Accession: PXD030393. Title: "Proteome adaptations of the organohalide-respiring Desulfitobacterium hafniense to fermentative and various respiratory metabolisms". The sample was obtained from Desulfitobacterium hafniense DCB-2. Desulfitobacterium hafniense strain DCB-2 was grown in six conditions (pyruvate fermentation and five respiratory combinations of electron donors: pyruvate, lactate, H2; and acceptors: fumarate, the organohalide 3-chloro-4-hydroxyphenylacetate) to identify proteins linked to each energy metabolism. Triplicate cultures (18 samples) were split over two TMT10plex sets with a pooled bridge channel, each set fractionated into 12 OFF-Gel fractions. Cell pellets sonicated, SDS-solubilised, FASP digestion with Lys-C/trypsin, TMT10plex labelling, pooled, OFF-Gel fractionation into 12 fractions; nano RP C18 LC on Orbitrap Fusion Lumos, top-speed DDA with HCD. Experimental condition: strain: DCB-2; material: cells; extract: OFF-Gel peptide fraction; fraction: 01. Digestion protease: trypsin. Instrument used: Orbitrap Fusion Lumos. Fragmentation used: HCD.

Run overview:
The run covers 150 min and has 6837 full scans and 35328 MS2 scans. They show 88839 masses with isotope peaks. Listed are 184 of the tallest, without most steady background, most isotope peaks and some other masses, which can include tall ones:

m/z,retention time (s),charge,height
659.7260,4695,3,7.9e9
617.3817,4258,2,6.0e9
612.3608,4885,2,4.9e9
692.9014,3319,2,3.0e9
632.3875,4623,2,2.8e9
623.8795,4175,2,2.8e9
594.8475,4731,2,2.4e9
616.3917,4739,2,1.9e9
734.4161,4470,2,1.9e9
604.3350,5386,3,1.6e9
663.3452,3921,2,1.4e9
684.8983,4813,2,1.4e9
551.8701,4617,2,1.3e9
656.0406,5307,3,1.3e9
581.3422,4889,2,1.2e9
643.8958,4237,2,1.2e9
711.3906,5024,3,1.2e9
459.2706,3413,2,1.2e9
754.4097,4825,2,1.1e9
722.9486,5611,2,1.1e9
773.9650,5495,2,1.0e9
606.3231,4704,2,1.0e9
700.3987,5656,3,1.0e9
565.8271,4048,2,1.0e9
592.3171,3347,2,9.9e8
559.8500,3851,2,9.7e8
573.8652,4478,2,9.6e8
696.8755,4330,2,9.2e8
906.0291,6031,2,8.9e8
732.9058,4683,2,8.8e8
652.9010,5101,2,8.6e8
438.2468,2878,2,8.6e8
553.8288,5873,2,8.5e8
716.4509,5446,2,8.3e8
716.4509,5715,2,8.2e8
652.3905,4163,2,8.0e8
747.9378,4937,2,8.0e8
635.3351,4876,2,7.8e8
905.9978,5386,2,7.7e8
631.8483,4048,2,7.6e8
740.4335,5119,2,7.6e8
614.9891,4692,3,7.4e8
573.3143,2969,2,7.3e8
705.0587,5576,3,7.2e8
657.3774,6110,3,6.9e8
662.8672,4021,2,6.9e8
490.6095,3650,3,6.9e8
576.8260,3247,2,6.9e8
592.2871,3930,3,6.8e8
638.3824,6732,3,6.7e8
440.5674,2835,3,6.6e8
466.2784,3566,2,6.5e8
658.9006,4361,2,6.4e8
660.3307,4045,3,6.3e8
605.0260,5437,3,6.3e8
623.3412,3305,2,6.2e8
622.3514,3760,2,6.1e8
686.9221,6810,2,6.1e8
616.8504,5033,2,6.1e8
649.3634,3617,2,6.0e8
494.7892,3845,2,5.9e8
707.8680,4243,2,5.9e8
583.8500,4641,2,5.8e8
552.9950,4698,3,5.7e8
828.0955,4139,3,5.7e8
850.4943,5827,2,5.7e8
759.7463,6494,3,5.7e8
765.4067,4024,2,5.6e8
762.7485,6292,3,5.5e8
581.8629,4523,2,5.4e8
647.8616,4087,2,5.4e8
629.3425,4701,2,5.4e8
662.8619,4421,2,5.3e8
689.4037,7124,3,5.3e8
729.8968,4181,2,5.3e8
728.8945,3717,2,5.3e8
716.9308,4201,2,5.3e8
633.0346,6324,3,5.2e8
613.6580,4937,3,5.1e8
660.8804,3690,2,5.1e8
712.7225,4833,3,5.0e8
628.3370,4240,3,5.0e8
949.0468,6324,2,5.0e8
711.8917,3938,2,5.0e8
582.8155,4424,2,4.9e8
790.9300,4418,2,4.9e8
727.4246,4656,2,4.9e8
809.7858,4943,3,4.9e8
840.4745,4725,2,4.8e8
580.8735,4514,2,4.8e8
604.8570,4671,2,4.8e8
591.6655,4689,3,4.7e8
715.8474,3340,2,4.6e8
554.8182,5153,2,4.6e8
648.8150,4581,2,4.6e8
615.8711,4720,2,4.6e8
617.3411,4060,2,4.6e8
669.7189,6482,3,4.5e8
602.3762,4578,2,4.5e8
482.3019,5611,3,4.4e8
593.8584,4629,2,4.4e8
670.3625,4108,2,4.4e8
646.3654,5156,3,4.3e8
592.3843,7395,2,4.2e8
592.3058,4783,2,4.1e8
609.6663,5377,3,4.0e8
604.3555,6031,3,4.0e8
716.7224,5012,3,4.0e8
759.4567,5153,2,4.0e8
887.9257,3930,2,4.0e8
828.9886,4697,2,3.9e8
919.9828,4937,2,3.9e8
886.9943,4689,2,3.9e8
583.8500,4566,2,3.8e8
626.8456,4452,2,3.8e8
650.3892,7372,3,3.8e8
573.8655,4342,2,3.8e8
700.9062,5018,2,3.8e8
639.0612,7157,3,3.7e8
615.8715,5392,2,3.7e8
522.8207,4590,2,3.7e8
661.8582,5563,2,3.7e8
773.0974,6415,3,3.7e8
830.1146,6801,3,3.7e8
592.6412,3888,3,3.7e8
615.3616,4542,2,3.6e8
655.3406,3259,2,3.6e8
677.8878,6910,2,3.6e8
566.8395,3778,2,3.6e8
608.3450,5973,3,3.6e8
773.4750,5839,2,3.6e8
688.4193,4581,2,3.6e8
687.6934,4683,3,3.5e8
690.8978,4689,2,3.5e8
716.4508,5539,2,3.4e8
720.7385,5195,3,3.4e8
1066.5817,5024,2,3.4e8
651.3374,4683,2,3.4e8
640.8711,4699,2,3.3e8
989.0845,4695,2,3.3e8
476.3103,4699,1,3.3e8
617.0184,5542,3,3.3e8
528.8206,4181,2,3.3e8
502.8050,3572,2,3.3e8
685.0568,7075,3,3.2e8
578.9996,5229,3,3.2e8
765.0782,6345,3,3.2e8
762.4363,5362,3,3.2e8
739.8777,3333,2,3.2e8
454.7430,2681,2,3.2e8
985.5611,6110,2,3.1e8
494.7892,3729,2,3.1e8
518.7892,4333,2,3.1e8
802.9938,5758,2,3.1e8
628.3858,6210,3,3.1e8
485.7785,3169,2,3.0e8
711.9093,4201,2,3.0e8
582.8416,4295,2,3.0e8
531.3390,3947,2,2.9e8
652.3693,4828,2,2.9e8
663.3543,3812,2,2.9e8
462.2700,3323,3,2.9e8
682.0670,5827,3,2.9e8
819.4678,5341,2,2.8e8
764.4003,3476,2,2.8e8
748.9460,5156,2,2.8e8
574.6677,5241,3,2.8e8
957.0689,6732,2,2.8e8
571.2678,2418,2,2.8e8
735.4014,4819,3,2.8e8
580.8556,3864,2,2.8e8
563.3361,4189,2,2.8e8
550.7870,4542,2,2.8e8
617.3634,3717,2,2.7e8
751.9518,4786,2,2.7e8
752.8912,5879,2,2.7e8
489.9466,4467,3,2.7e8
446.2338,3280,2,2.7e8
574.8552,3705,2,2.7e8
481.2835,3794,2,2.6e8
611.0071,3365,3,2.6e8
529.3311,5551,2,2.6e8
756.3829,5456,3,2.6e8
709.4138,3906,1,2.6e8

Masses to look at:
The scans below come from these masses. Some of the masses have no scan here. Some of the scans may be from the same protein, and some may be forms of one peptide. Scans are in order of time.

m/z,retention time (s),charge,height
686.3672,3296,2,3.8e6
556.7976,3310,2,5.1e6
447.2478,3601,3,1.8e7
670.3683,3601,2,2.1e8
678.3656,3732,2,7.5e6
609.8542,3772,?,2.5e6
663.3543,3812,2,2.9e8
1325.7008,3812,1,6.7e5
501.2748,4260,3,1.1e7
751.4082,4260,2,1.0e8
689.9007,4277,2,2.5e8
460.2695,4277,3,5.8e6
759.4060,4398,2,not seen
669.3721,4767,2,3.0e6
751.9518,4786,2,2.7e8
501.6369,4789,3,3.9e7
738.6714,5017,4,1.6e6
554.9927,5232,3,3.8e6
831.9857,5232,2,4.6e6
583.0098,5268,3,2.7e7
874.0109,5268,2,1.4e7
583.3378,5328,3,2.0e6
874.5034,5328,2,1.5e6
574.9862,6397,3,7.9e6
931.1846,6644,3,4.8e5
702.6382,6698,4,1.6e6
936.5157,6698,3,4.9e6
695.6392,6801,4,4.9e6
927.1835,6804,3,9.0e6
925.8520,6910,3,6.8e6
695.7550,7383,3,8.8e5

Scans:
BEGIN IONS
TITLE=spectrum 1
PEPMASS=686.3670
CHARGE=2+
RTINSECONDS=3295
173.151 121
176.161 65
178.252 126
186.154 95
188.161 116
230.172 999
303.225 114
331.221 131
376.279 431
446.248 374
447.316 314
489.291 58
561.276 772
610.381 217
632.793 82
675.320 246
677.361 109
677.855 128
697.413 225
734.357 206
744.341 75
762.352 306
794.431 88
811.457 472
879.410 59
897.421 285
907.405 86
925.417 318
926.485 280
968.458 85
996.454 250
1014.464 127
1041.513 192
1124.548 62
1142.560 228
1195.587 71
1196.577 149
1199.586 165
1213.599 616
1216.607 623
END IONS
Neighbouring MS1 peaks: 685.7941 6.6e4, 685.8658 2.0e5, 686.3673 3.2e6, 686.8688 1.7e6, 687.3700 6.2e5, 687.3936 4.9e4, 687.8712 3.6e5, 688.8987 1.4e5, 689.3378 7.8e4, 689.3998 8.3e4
Assignment: [TMT6plex]-TDDNSYAK[TMT6plex]
Confidence in the match: 0.99
Also possible: none found
Annotation: 230.172 is tag ion, 561.276 is b3, 811.457 is y5, 376.279 is y1, 446.248 is b2, 925.417 is b6, 447.316 is y2, 762.352 is b5, 897.421 is a6, 926.485 is y6, 996.454 is b7, 675.320 is b4, 697.413 is y4, 610.381 is y3, 734.357 is a5, 1041.513 is y7, 331.221 is b1, 677.855 is precursor-NH3(2+), 303.225 is a1, 677.361 is precursor-H2O(2+), 794.431 is y5-NH3, 907.405 is b6-H2O, 968.458 is a7, 744.341 is b5-H2O

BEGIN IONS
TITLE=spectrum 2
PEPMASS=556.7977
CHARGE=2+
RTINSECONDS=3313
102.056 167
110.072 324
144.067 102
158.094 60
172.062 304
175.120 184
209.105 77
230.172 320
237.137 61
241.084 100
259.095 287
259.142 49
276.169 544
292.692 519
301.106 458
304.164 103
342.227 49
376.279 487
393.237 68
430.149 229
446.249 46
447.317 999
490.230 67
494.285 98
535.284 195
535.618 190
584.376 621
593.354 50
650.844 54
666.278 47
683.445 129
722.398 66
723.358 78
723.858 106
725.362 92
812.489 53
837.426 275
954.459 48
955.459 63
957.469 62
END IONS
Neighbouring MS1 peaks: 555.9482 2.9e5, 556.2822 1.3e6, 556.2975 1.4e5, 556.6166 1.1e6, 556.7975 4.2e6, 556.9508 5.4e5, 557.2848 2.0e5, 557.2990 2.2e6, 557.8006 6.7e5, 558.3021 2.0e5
Assignment: [TMT6plex]-YTVEDTR
Confidence in the match: 0.99
Also possible: none found
Annotation: 276.169 is y2, 230.172 is tag ion, 837.426 is b5, 175.120 is y1, 102.056 is immonium E, 494.285 is b2, 393.237 is b1, 722.398 is b4, 158.094 is y1-NH3, 593.354 is b3, 259.142 is y2-NH3

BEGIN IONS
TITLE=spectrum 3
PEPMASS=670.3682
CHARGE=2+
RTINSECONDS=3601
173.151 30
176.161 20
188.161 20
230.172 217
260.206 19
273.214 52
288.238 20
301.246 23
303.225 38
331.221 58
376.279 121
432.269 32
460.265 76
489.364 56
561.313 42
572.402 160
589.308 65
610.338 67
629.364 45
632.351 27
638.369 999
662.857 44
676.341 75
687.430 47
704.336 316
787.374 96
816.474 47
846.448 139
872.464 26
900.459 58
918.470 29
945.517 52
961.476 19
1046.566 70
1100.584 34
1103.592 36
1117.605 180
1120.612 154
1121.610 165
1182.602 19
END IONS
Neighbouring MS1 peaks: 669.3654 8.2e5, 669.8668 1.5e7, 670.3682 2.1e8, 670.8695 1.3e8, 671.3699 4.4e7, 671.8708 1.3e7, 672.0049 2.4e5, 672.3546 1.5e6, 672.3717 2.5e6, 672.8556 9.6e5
Assignment: [TMT6plex]-TEEDM[Oxidation]IK[TMT6plex]
Confidence in the match: 0.99
Also possible: none found
Annotation: 638.369 is precursor-CH4SO(2+), 704.336 is b4, 230.172 is tag ion, 572.402 is y3-CH4SO, 376.279 is y1, 787.374 is b5-CH4SO, 460.265 is b2, 676.341 is a4, 589.308 is b3, 331.221 is b1, 900.459 is b6-CH4SO, 489.364 is y2, 945.517 is y6-CH4SO, 816.474 is y5-CH4SO, 687.430 is y4-CH4SO, 561.313 is a3, 303.225 is a1, 432.269 is a2

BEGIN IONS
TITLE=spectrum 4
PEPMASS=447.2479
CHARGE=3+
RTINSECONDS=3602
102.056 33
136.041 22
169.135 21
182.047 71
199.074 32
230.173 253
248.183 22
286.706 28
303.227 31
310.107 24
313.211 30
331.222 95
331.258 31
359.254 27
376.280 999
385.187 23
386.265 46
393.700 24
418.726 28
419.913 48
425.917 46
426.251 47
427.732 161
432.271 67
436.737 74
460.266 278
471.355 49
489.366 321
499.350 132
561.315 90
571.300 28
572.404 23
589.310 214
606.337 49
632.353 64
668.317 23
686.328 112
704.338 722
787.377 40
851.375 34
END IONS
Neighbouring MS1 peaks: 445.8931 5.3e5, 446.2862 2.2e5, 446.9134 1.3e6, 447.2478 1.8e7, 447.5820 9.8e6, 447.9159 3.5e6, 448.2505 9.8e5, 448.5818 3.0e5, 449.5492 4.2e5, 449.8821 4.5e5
The same neutral mass as scan 3, in a different charge state and at about the same time. Shared peaks include that scan's b1, b2, b3, b4, y1 and y2.
Assignment: [TMT6plex]-TEEDM[Oxidation]IK[TMT6plex]
Confidence in the match: 0.99
Also possible: none found
Annotation: 376.280 is y1, 704.338 is b4, 489.366 is y2, 460.266 is b2, 230.173 is tag ion, 589.310 is b3, 686.328 is b4-H2O, 331.222 is b1, 561.315 is a3, 432.271 is a2, 471.355 is y2-H2O, 426.251 is precursor-CH4SO(3+) isotope, 425.917 is precursor-CH4SO(3+), 787.377 is b5-CH4SO, 851.375 is b5, 102.056 is immonium E, 303.227 is a1, 571.300 is b3-H2O, 359.254 is y1-NH3, 572.404 is y3-CH4SO

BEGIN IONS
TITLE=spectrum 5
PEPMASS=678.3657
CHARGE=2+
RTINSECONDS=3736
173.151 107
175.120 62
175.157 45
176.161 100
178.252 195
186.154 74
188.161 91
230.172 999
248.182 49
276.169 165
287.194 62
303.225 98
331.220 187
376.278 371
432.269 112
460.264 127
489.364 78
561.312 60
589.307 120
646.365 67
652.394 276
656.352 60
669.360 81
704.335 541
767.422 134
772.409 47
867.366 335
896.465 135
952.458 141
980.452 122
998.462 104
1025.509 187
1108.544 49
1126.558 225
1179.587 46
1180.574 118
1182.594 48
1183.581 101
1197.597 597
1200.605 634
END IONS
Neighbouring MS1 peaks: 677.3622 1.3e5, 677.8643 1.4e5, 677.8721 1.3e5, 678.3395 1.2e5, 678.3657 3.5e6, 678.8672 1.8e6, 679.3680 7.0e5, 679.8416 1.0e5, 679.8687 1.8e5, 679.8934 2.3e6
Relative to scan 4, this peptide measures about 15.99 Da heavier. Shared peaks include that scan's b1, b2, b3, b4, y1 and y2. Moved by the same mass: scan 4's b5 to 867.366.
Assignment: [TMT6plex]-TEEDM[Dioxidation]IK[TMT6plex]
Confidence in the match: 0.90
Also possible: none found
Annotation: 230.172 is tag ion, 704.335 is b4, 376.278 is y1, 867.366 is b5, 652.394 is y3, 331.220 is b1, 1025.509 is y6, 952.458 is a6, 896.465 is y5, 767.422 is y4, 460.264 is b2, 980.452 is b6, 589.307 is b3, 432.269 is a2, 303.225 is a1, 669.360 is precursor-H2O(2+), 489.364 is y2, 561.312 is a3

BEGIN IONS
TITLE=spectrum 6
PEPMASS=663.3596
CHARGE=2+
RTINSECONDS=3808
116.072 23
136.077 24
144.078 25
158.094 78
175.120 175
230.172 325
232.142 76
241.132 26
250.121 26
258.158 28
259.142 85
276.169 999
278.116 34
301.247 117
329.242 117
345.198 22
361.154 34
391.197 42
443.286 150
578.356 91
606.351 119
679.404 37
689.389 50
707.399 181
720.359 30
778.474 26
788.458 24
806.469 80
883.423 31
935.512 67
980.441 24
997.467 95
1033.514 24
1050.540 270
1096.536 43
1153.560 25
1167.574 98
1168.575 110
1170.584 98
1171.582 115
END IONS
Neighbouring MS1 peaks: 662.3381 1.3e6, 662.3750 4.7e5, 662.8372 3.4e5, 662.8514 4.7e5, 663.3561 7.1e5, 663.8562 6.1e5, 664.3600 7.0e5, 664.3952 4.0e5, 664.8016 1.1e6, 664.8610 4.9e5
Compared with scan 2, the neutral mass is about 213.12 Da heavier. Shared peaks include scan 2's y1 and y2. Shifted by that mass: scan 2's b1 to 606.351 (b3 here), b2 to 707.399 (b4 here), b3 to 806.469 (b5 here), b4 to 935.512 (b6 here), b5 to 1050.540 (b7 here).
Assignment: [TMT6plex]-VNYTVEDTR
Confidence in the match: 0.90
Also possible: none found
Annotation: 276.169 is y2, 230.172 is tag ion, 1050.540 is b7, 707.399 is b4, 175.120 is y1, 443.286 is b2, 606.351 is b3, 329.242 is b1, 301.247 is a1, 997.467 is y8, 578.356 is a3, 259.142 is y2-NH3, 806.469 is b5, 158.094 is y1-NH3, 935.512 is b6, 689.389 is b4-H2O, 391.197 is y3, 679.404 is a4, 278.116 is int NY, 883.423 is y7, 720.359 is y6, 258.158 is y2-H2O, 778.474 is a5, 250.121 is int NY-CO, 980.441 is y8-NH3, 136.077 is immonium Y, 788.458 is b5-H2O, 1033.514 is b7-NH3

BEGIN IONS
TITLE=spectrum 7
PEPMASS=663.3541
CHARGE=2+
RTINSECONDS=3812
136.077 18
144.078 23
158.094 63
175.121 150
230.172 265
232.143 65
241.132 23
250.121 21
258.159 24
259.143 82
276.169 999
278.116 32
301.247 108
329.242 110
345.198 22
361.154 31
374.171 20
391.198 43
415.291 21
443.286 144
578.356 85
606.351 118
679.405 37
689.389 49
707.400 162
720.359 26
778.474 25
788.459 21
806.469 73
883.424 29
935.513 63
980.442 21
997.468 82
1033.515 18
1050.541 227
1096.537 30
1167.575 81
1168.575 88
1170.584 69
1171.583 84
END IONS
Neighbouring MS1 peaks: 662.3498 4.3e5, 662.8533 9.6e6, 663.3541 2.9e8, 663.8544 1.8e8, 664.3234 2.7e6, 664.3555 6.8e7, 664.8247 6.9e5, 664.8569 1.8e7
Same precursor as scan 6 and at about the same time. The peaks in common include scan 6's b6, b7, y1, y2, y3, y6, y7 and y8.
Assignment: [TMT6plex]-VNYTVEDTR
Confidence in the match: 0.99
Also possible: none found
Annotation: 276.169 is y2, 230.172 is tag ion, 1050.541 is b7, 707.400 is b4, 175.121 is y1, 443.286 is b2, 606.351 is b3, 329.242 is b1, 301.247 is a1, 578.356 is a3, 259.143 is y2-NH3, 997.468 is y8, 806.469 is b5, 158.094 is y1-NH3, 935.513 is b6, 689.389 is b4-H2O, 391.198 is y3, 679.405 is a4, 278.116 is int NY, 883.424 is y7, 720.359 is y6, 778.474 is a5, 258.159 is y2-H2O, 788.459 is b5-H2O, 250.121 is int NY-CO, 980.442 is y8-NH3, 415.291 is a2, 374.171 is y3-NH3, 136.077 is immonium Y, 1033.515 is b7-NH3

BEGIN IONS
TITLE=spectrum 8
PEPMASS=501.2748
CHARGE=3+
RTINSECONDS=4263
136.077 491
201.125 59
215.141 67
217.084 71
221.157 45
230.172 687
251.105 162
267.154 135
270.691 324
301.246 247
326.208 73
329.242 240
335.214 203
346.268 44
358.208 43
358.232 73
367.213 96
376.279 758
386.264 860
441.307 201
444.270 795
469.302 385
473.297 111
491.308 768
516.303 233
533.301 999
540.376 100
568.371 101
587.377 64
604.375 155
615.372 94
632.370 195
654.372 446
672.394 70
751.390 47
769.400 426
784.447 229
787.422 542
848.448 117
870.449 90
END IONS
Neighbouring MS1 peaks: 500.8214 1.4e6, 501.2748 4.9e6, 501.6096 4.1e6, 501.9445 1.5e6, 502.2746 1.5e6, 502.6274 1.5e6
Assignment: [TMT6plex]-VGM[Oxidation]VTDYDK[TMT6plex]
Confidence in the match: 0.99
Also possible: none found
Annotation: 533.301 is b3, 386.264 is b2, 491.308 is y2, 376.279 is y1, 230.172 is tag ion, 136.077 is immonium Y, 654.372 is y3, 769.400 is y4, 469.302 is b3-CH4SO, 301.246 is a1, 329.242 is b1, 784.447 is b6-CH4SO, 632.370 is b4, 604.375 is a4, 848.448 is b6, 473.297 is y2-H2O, 568.371 is b4-CH4SO, 870.449 is y5, 217.084 is int TD, 201.125 is int VT, 751.390 is y4-H2O

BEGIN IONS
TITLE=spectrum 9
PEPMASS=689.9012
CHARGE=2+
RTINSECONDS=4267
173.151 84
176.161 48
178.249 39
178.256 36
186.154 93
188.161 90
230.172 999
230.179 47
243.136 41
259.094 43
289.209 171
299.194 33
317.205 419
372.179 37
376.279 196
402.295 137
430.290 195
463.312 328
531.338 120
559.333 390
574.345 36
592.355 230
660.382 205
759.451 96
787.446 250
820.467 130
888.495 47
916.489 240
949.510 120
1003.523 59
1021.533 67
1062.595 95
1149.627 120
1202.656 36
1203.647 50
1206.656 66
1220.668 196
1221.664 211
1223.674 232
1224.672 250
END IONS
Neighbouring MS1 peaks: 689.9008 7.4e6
Assignment: [TMT6plex]-SLEEVESK[TMT6plex]
Confidence in the match: 0.99
Also possible: none found
Annotation: 230.172 is tag ion, 317.205 is b1, 559.333 is b3, 463.312 is y2, 787.446 is b5, 916.489 is b6, 592.355 is y3, 376.279 is y1, 430.290 is b2, 289.209 is a1, 402.295 is a2, 820.467 is y5, 531.338 is a3, 949.510 is y6, 759.451 is a5, 1062.595 is y7, 1003.523 is b7, 888.495 is a6, 259.094 is int EE, 243.136 is int LE, 372.179 is int LEE, 574.345 is y3-H2O

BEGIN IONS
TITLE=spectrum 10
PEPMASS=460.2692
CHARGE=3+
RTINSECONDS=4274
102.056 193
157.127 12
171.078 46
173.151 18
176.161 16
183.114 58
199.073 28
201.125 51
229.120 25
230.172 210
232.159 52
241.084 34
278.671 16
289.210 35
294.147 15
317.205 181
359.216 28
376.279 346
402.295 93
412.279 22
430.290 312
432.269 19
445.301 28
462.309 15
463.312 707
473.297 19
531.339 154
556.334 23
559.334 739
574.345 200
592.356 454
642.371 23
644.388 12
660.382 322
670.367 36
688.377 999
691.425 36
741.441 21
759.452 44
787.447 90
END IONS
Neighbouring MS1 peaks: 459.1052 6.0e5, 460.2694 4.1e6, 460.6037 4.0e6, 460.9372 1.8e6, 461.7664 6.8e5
The same neutral mass as scan 9, in a different charge state and at about the same time. Recurring here: scan 9's b1, b2, b3, b5, y1, y2 and y3.
Assignment: [TMT6plex]-SLEEVESK[TMT6plex]
Confidence in the match: 0.99
Also possible: none found
Annotation: 688.377 is b4, 559.334 is b3, 463.312 is y2, 592.356 is y3, 376.279 is y1, 660.382 is a4, 430.290 is b2, 230.172 is tag ion, 574.345 is y3-H2O, 102.056 is immonium E, 317.205 is b1, 531.339 is a3, 402.295 is a2, 787.447 is b5, 232.159 is y2(2+), 201.125 is int EV-CO, 759.452 is a5, 691.425 is y4, 670.367 is b4-H2O, 289.210 is a1, 445.301 is y2-H2O, 229.120 is int EV, 412.279 is b2-H2O

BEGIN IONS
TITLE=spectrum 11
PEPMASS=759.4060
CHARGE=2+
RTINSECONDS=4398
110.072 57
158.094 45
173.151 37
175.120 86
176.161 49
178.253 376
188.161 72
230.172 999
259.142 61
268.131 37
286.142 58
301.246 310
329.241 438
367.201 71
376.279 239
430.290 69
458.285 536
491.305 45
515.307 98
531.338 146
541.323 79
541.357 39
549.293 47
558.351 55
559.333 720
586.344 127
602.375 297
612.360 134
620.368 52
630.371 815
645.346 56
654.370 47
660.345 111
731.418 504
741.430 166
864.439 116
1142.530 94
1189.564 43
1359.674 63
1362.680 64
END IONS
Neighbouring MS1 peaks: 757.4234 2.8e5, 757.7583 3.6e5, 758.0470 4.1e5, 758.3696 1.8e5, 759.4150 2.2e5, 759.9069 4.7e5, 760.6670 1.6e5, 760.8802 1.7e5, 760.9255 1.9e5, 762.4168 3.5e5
Relative to scan 8, this peptide measures about 15.99 Da heavier. Recurring here: that scan's b1, y1, y2 and y3. Moved by the same mass: scan 8's b3 to 549.293, b6 to 864.439.
Assignment: [TMT6plex]-VGM[Dioxidation]VTDYDK[TMT6plex]
Confidence in the match: 0.90
Also possible: none found
Annotation: 230.172 is tag ion, 329.241 is b1, 301.246 is a1, 376.279 is y1, 864.439 is b6, 1142.530 is b8, 654.370 is y3, 549.293 is b3, 491.305 is y2, 1189.564 is y8

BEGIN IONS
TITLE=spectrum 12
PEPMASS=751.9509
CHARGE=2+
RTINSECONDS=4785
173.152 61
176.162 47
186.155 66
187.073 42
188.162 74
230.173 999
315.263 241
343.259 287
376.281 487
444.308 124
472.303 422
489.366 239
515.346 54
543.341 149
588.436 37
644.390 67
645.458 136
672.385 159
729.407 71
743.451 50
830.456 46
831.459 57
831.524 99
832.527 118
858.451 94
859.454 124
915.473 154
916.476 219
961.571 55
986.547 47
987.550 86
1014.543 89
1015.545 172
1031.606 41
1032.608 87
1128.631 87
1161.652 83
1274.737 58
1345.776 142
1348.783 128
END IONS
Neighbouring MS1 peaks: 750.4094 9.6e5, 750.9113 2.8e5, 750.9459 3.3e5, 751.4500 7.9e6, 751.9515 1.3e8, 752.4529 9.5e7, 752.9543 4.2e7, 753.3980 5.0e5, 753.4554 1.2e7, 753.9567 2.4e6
Assignment: [TMT6plex]-LEAEGEGVIK[TMT6plex]
Confidence in the match: 0.99
Also possible: none found
Annotation: 230.173 is tag ion, 376.281 is y1, 472.303 is b2, 343.259 is b1, 315.263 is a1, 489.366 is y2, 672.385 is b4, 915.473 is b7, 543.341 is b3, 645.458 is y4, 444.308 is a2, 831.524 is y6, 858.451 is b6, 1014.543 is b8, 729.407 is b5, 644.390 is a4, 515.346 is a3, 986.547 is a8, 830.456 is a6, 187.073 is int EG, 1031.606 is y8, 588.436 is y3

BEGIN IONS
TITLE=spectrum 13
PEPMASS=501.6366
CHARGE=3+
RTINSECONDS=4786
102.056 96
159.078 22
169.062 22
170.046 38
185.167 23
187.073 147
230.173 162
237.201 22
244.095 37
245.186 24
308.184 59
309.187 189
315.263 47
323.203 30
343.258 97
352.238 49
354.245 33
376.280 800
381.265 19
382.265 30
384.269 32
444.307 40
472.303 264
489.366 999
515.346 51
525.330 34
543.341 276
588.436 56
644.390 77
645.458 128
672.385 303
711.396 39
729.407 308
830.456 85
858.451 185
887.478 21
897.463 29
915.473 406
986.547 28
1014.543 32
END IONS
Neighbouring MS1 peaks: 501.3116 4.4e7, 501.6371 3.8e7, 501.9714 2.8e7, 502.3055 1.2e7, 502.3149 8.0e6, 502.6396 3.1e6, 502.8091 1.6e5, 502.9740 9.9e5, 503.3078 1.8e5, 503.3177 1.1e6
The same neutral mass as scan 12, in a different charge state and at about the same time. Shared peaks include that scan's b5, b6, b7, b8, y1, y2, y3 and y4.
Assignment: [TMT6plex]-LEAEGEGVIK[TMT6plex]
Confidence in the match: 0.99
Also possible: none found
Annotation: 489.366 is y2, 376.280 is y1, 915.473 is b7, 729.407 is b5, 672.385 is b4, 543.341 is b3, 472.303 is b2, 858.451 is b6, 230.173 is tag ion, 187.073 is int EG, 645.458 is y4, 343.258 is b1, 102.056 is immonium E, 830.456 is a6, 644.390 is a4, 588.436 is y3, 515.346 is a3, 315.263 is a1, 444.307 is a2, 711.396 is b5-H2O, 244.095 is int GEG, 525.330 is b3-H2O, 1014.543 is b8, 897.463 is b7-H2O, 986.547 is a8, 245.186 is y2(2+), 159.078 is int EG-CO, 169.062 is int EG-H2O, 887.478 is a7

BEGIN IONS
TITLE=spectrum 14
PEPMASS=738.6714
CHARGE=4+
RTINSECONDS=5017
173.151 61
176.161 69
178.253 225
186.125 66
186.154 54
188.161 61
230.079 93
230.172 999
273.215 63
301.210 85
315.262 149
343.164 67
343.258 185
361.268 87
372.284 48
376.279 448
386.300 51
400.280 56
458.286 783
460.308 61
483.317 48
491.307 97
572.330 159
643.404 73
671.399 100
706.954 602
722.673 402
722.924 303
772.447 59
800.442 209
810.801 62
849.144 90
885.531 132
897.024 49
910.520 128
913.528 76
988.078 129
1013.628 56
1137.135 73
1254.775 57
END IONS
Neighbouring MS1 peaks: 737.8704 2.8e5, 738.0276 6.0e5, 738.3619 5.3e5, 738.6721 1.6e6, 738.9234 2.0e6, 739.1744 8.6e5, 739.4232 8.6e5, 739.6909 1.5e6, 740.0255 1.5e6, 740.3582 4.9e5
Assignment: [TMT6plex]-LN[Deamidated]NVEIM[Oxidation]VEK[TMT6plex]EEEAK[TMT6plex]DK[TMT6plex]
Confidence in the match: 0.95
Also possible: none found
Annotation: 230.172 is tag ion, 458.286 is b2, 376.279 is y1, 722.673 is precursor-CH4SO(4+), 722.924 is precursor-CH4SO(4+) isotope, 800.442 is b5, 343.258 is b1, 572.330 is b3, 315.262 is a1, 885.531 is a6, 671.399 is b4, 491.307 is y2, 913.528 is b6, 643.404 is a4, 343.164 is int NVE, 460.308 is y4(2+), 772.447 is a5, 897.024 is y9(2+)

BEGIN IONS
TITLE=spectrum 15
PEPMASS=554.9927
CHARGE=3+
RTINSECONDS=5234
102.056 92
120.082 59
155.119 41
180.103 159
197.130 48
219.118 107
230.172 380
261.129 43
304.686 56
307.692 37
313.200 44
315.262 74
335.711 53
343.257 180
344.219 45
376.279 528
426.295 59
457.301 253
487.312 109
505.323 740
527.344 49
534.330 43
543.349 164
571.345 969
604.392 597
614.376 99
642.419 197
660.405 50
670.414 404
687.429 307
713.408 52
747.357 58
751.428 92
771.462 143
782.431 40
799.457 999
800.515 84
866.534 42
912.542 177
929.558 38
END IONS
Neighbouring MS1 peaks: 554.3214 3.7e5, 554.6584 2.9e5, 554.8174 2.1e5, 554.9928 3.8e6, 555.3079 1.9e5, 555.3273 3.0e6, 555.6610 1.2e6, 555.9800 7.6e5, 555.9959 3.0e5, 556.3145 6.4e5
Assignment: [TMT6plex]-LNNVEIM[Oxidation]VEK[TMT6plex]
Confidence in the match: 0.99
Also possible: none found
Annotation: 799.457 is b5, 571.345 is b3, 505.323 is y2, 604.392 is y3, 376.279 is y1, 670.414 is b4, 230.172 is tag ion, 687.429 is y4-CH4SO, 457.301 is b2, 642.419 is a4, 343.257 is b1, 912.542 is b6, 543.349 is a3, 771.462 is a5, 487.312 is y2-H2O, 751.428 is y4, 102.056 is immonium E, 800.515 is y5-CH4SO, 315.262 is a1, 261.129 is int IM[Oxidation], 782.431 is b5-NH3, 929.558 is y6-CH4SO

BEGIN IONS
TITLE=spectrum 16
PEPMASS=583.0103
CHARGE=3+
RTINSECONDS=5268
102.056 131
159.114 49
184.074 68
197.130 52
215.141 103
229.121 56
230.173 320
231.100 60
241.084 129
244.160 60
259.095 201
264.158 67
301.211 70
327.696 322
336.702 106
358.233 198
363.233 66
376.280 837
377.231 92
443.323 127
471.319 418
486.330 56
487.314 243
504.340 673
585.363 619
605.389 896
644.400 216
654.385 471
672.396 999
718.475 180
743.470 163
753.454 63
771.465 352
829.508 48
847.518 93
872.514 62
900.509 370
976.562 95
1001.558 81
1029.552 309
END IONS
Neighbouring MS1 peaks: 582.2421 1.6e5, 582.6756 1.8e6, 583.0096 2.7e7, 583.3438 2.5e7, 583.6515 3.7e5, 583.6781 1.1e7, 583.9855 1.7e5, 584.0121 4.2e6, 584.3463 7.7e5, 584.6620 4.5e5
Assignment: [TMT6plex]-AGINSVEELTQK[TMT6plex]
Confidence in the match: 0.99
Also possible: none found
Annotation: 672.396 is b5, 605.389 is y3, 376.280 is y1, 504.340 is y2, 585.363 is b4, 654.385 is b5-H2O, 471.319 is b3, 900.509 is b7, 771.465 is b6, 230.173 is tag ion, 1029.552 is b8, 487.314 is y2-NH3, 644.400 is a5, 259.095 is int EE, 358.233 is b2, 718.475 is y4, 743.470 is a6, 102.056 is immonium E, 241.084 is int EE-H2O, 443.323 is a3, 215.141 is int LT, 976.562 is y6, 847.518 is y5, 1001.558 is a8, 301.211 is b1, 753.454 is b6-H2O, 872.514 is a7, 244.160 is y2-NH3(2+), 231.100 is int EE-CO, 229.121 is int VE, 486.330 is y2-H2O, 197.130 is int LT-H2O, 829.508 is y5-H2O

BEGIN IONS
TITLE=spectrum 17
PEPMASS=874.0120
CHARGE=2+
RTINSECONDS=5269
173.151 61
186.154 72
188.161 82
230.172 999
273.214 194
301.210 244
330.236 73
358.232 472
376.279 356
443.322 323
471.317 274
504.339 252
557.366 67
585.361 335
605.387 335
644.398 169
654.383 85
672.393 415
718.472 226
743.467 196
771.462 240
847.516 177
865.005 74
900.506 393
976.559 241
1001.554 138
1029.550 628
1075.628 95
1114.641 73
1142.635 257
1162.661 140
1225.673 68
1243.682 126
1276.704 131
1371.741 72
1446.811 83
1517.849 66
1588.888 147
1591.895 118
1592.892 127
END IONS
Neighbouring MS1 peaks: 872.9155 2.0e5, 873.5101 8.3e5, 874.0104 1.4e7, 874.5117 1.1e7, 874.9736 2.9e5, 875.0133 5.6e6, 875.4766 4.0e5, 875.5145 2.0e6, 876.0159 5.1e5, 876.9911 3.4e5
Same neutral mass as scan 16, in a different charge state and at about the same time. The peaks in common include scan 16's b7, b8, y1, y2, y3, y4, y5 and y6.
Assignment: [TMT6plex]-AGINSVEELTQK[TMT6plex]
Confidence in the match: 0.99
Also possible: none found
Annotation: 230.172 is tag ion, 1029.550 is b8, 358.232 is b2, 672.393 is b5, 900.506 is b7, 376.279 is y1, 605.387 is y3, 585.361 is b4, 443.322 is a3, 471.317 is b3, 1142.635 is b9, 504.339 is y2, 301.210 is b1, 976.559 is y6, 771.462 is b6, 718.472 is y4, 743.467 is a6, 273.214 is a1, 847.516 is y5, 644.398 is a5, 1162.661 is y8, 1001.554 is a8, 1276.704 is y9, 1243.682 is b10, 1075.628 is y7, 654.383 is b5-H2O, 1446.811 is y11, 865.005 is precursor-H2O(2+), 330.236 is a2, 1114.641 is a9, 1371.741 is b11, 1225.673 is b10-H2O, 557.366 is a4

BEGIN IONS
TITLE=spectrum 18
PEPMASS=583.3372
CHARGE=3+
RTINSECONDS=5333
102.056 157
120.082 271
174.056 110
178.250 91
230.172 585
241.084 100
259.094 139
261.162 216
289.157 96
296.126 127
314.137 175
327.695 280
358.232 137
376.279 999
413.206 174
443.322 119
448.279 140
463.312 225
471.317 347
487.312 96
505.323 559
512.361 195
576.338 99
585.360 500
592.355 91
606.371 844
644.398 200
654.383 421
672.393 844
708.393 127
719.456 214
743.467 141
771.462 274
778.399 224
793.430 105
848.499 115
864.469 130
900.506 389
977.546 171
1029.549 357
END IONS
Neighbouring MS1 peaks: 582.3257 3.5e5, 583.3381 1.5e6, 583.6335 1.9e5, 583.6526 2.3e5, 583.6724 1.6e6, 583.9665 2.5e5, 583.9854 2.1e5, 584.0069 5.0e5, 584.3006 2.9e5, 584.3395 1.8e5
Relative to scan 17, this peptide measures about 0.98 Da heavier. Recurring here: scan 17's b2, b3, b4, b5, b6, b7, b8 and y1. Moved by the same mass: that scan's y2 to 505.323, y3 to 606.371, y4 to 719.456, y5 to 848.499, y6 to 977.546.
Assignment: [TMT6plex]-AGINSVEELTQ[Deamidated]K[TMT6plex]
Confidence in the match: 0.99
Also possible: none found
Annotation: 376.279 is y1, 672.393 is b5, 606.371 is y3, 230.172 is tag ion, 505.323 is y2, 585.360 is b4, 654.383 is b5-H2O, 900.506 is b7, 1029.549 is b8, 471.317 is b3, 771.462 is b6, 719.456 is y4, 644.398 is a5, 977.546 is y6, 102.056 is immonium E, 743.467 is a6, 259.094 is int EE, 358.232 is b2, 443.322 is a3, 848.499 is y5, 241.084 is int EE-H2O, 487.312 is y2-H2O

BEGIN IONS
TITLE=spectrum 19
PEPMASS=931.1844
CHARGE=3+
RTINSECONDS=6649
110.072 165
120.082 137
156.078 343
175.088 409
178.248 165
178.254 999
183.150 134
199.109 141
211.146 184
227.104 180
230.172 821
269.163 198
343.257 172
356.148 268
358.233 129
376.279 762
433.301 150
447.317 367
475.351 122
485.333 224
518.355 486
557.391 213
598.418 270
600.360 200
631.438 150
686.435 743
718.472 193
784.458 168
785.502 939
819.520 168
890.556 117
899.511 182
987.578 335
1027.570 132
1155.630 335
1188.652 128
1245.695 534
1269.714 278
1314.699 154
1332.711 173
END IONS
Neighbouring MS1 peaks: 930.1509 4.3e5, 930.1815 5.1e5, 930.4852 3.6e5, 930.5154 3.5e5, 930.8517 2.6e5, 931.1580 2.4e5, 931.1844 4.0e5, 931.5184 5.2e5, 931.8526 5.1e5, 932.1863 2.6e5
Assignment: [TMT6plex]-LTLEVW[Oxidation]SNGSITPEEATSLAAK[TMT6plex]
Confidence in the match: 0.90
Also possible: none found
Annotation: 785.502 is b5, 230.172 is tag ion, 376.279 is y1, 686.435 is b4, 1245.695 is y10, 518.355 is y3, 447.317 is y2, 987.578 is b6, 356.148 is int PEE, 557.391 is b3, 718.472 is y5, 227.104 is int PE, 1332.711 is b10, 343.257 is b1, 819.520 is y6, 1314.699 is b10-H2O, 631.438 is y4, 199.109 is int TP, 1188.652 is b8, 890.556 is y7

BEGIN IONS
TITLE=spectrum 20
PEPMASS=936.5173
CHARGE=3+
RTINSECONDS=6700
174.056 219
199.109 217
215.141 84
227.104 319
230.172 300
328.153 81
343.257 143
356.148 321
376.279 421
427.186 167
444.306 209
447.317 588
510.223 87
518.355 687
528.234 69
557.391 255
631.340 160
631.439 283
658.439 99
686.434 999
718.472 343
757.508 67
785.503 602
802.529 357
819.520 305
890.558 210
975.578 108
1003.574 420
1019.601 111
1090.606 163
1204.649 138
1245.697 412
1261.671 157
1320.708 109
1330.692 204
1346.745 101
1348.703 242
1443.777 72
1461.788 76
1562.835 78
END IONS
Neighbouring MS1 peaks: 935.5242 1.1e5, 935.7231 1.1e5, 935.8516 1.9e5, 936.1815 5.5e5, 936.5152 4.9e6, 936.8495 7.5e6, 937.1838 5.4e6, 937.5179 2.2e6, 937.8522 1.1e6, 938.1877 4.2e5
Relative to scan 19, the neutral mass is about 16.00 Da heavier. Recurring here: scan 19's y1, y2, y3, y4, y5, y6, y7 and y10. Moved by the same mass: scan 19's b6 to 1003.574, b8 to 1204.649, b10 to 1348.703.
Assignment: [TMT6plex]-LTLEVW[Dioxidation]SNGSITPEEATSLAAK[TMT6plex]
Confidence in the match: 0.90
Also possible: none found
Annotation: 686.434 is b4, 518.355 is y3, 785.503 is b5, 447.317 is y2, 376.279 is y1, 1003.574 is b6, 1245.697 is y10, 718.472 is y5, 356.148 is int PEE, 227.104 is int PE, 819.520 is y6, 230.172 is tag ion, 631.439 is y4, 557.391 is b3, 1348.703 is b10, 199.109 is int TP, 890.558 is y7, 444.306 is b2, 1330.692 is b10-H2O, 427.186 is int PEEA, 1090.606 is b7, 1261.671 is b9, 343.257 is b1, 1204.649 is b8, 1019.601 is y8, 1320.708 is a10, 975.578 is a6, 1346.745 is y11, 658.439 is a4, 215.141 is int TL, 328.153 is int TPE, 1562.835 is b12, 1461.788 is b11, 1443.777 is b11-H2O, 528.234 is int PEEAT, 757.508 is a5

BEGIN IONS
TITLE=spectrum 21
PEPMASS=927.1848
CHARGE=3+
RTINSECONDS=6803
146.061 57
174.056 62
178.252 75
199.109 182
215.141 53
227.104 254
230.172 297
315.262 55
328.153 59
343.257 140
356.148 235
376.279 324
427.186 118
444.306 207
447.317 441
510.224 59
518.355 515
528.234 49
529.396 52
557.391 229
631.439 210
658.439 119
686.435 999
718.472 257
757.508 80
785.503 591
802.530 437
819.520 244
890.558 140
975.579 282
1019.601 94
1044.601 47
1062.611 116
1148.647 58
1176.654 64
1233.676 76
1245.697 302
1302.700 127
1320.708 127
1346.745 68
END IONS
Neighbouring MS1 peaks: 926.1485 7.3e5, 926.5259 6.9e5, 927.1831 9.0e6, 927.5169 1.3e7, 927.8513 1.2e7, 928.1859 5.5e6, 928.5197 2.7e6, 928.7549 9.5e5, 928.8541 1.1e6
Compared with scan 19, this peptide measures about 12.00 Da lighter. Recurring here: scan 19's y1, y2, y3, y4, y5, y6, y7 and y10. Moved by the same mass: that scan's b6 to 975.579, b8 to 1176.654, b10 to 1320.708.
Assignment: [TMT6plex]-LTLEVW[Trp->Kynurenin]SNGSITPEEATSLAAK[TMT6plex]
Confidence in the match: 0.90
Also possible: none found
Annotation: 686.435 is b4, 785.503 is b5, 518.355 is y3, 447.317 is y2, 376.279 is y1, 1245.697 is y10, 230.172 is tag ion, 975.579 is b6, 718.472 is y5, 227.104 is int PE, 819.520 is y6, 356.148 is int PEE, 557.391 is b3, 631.439 is y4, 444.306 is b2, 199.109 is int TP, 343.257 is b1, 890.558 is y7, 1302.700 is b10-H2O, 1320.708 is b10, 658.439 is a4, 427.186 is int PEEA, 1062.611 is b7, 1019.601 is y8, 757.508 is a5, 1233.676 is b9, 1346.745 is y11, 1176.654 is b8, 328.153 is int TPE, 1148.647 is y9, 315.262 is a1, 215.141 is int TL, 529.396 is a3, 528.234 is int PEEAT, 1044.601 is b7-H2O

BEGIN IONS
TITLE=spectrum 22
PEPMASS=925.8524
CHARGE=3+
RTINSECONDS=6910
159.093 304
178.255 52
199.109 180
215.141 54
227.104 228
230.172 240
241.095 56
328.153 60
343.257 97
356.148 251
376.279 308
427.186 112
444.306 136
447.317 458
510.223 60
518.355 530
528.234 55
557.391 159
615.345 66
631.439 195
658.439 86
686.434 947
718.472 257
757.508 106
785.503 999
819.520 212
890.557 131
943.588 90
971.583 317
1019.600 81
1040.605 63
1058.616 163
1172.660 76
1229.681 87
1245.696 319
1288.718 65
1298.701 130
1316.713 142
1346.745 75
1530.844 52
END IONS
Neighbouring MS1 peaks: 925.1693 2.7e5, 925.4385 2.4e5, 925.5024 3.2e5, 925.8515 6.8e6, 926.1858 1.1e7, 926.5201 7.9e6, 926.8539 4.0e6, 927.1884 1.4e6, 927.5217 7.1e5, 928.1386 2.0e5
Relative to scan 21, this peptide measures about 4.00 Da lighter. Recurring here: scan 21's y3, y4, y5, y6, y7, y8, y10 and y11. Moved by the same mass: scan 21's b6 to 971.583, b7 to 1058.616, b8 to 1172.660, b9 to 1229.681, b10 to 1316.713.
Assignment: [TMT6plex]-LTLEVWSNGSITPEEATSLAAK[TMT6plex]
Confidence in the match: 0.99
Also possible: none found
Annotation: 785.503 is b5, 686.434 is b4, 518.355 is y3, 447.317 is y2, 1245.696 is y10, 971.583 is b6, 376.279 is y1, 159.093 is immonium W, 718.472 is y5, 356.148 is int PEE, 230.172 is tag ion, 227.104 is int PE, 819.520 is y6, 631.439 is y4, 199.109 is int TP, 1058.616 is b7, 557.391 is b3, 1316.713 is b10, 444.306 is b2, 890.557 is y7, 1298.701 is b10-H2O, 427.186 is int PEEA, 757.508 is a5, 343.257 is b1, 943.588 is a6, 1229.681 is b9, 658.439 is a4, 1019.600 is y8, 1172.660 is b8, 1346.745 is y11, 1288.718 is a10, 1040.605 is b7-H2O, 328.153 is int TPE, 528.234 is int PEEAT, 215.141 is int TL, 1530.844 is b12

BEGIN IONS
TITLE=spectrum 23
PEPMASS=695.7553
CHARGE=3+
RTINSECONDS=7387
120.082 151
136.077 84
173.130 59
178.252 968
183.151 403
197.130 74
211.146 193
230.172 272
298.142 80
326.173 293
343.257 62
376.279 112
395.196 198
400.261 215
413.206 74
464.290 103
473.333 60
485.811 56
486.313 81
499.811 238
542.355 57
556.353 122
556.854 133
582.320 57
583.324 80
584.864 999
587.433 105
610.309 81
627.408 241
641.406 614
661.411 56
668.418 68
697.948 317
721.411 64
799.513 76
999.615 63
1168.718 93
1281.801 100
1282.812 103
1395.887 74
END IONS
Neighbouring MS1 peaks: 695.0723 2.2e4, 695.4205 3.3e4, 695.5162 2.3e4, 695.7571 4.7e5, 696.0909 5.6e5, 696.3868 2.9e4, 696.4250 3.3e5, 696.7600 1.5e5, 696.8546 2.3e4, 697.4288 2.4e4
Assignment: [TMT6plex]-K[TMT6plex]PDQAIGIIPIDSIF
Confidence in the match: 0.99
Also possible: none found
Annotation: 584.864 is b7(2+), 641.406 is b8(2+), 183.151 is int IP-CO, 697.948 is b9(2+), 326.173 is int PID, 230.172 is tag ion, 499.811 is b5(2+), 400.261 is b3(2+), 211.146 is int IP, 120.082 is immonium F, 556.854 is b6(2+) isotope, 556.353 is b6(2+), 587.433 is b1, 1282.812 is b8 isotope, 464.290 is b4(2+), 1281.801 is b8, 1168.718 is b7, 799.513 is b3, 413.206 is int PIDS

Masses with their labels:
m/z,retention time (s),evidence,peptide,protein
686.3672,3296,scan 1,[TMT6plex]-TDDNSYAK[TMT6plex],rpoA
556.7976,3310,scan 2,[TMT6plex]-YTVEDTR,rpoA
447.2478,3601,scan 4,[TMT6plex]-TEEDM[Oxidation]IK[TMT6plex],rpoA
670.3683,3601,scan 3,[TMT6plex]-TEEDM[Oxidation]IK[TMT6plex],rpoA
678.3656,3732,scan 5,[TMT6plex]-TEEDM[Dioxidation]IK[TMT6plex],rpoA
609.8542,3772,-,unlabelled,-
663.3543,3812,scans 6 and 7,[TMT6plex]-VNYTVEDTR,rpoA
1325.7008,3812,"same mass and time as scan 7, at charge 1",[TMT6plex]-VNYTVEDTR,rpoA
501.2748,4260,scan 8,[TMT6plex]-VGM[Oxidation]VTDYDK[TMT6plex],rpoA
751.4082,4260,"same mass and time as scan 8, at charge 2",[TMT6plex]-VGM[Oxidation]VTDYDK[TMT6plex],rpoA
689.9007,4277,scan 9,[TMT6plex]-SLEEVESK[TMT6plex],rpoA
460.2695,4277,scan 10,[TMT6plex]-SLEEVESK[TMT6plex],rpoA
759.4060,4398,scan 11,[TMT6plex]-VGM[Dioxidation]VTDYDK[TMT6plex],rpoA
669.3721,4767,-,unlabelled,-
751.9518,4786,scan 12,[TMT6plex]-LEAEGEGVIK[TMT6plex],rpoA
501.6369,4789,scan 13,[TMT6plex]-LEAEGEGVIK[TMT6plex],rpoA
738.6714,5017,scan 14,[TMT6plex]-LN[Deamidated]NVEIM[Oxidation]VEK[TMT6plex]EEEAK[TMT6plex]DK[TMT6plex],rpoA
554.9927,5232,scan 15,[TMT6plex]-LNNVEIM[Oxidation]VEK[TMT6plex],rpoA
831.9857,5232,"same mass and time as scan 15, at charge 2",[TMT6plex]-LNNVEIM[Oxidation]VEK[TMT6plex],rpoA
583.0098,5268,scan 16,[TMT6plex]-AGINSVEELTQK[TMT6plex],rpoA
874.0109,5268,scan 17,[TMT6plex]-AGINSVEELTQK[TMT6plex],rpoA
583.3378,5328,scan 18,[TMT6plex]-AGINSVEELTQ[Deamidated]K[TMT6plex],rpoA
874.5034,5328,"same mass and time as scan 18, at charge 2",[TMT6plex]-AGINSVEELTQ[Deamidated]K[TMT6plex],rpoA
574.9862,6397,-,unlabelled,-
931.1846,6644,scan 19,[TMT6plex]-LTLEVW[Oxidation]SNGSITPEEATSLAAK[TMT6plex],rpoA
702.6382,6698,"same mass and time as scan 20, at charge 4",[TMT6plex]-LTLEVW[Dioxidation]SNGSITPEEATSLAAK[TMT6plex],rpoA
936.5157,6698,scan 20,[TMT6plex]-LTLEVW[Dioxidation]SNGSITPEEATSLAAK[TMT6plex],rpoA
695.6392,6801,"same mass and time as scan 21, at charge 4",[TMT6plex]-LTLEVW[Trp->Kynurenin]SNGSITPEEATSLAAK[TMT6plex],rpoA
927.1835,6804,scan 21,[TMT6plex]-LTLEVW[Trp->Kynurenin]SNGSITPEEATSLAAK[TMT6plex],rpoA
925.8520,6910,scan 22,[TMT6plex]-LTLEVWSNGSITPEEATSLAAK[TMT6plex],rpoA
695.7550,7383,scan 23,[TMT6plex]-K[TMT6plex]PDQAIGIIPIDSIF,rpoA

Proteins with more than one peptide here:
- Scans 1, 2, 3, 4, 5, 6, 7, 8, 9, 10, 11, 12, 13, 14, 15, 16, 17, 18, 19, 20, 21, 22 and 23: 12 peptides of DNA-directed RNA polymerase subunit alpha (rpoA, B8G1Z4). These scans cover residues 15-22, 99-108, 156-170, 176-215, 231-247, 269-287 and 295-302 of its 315 residues.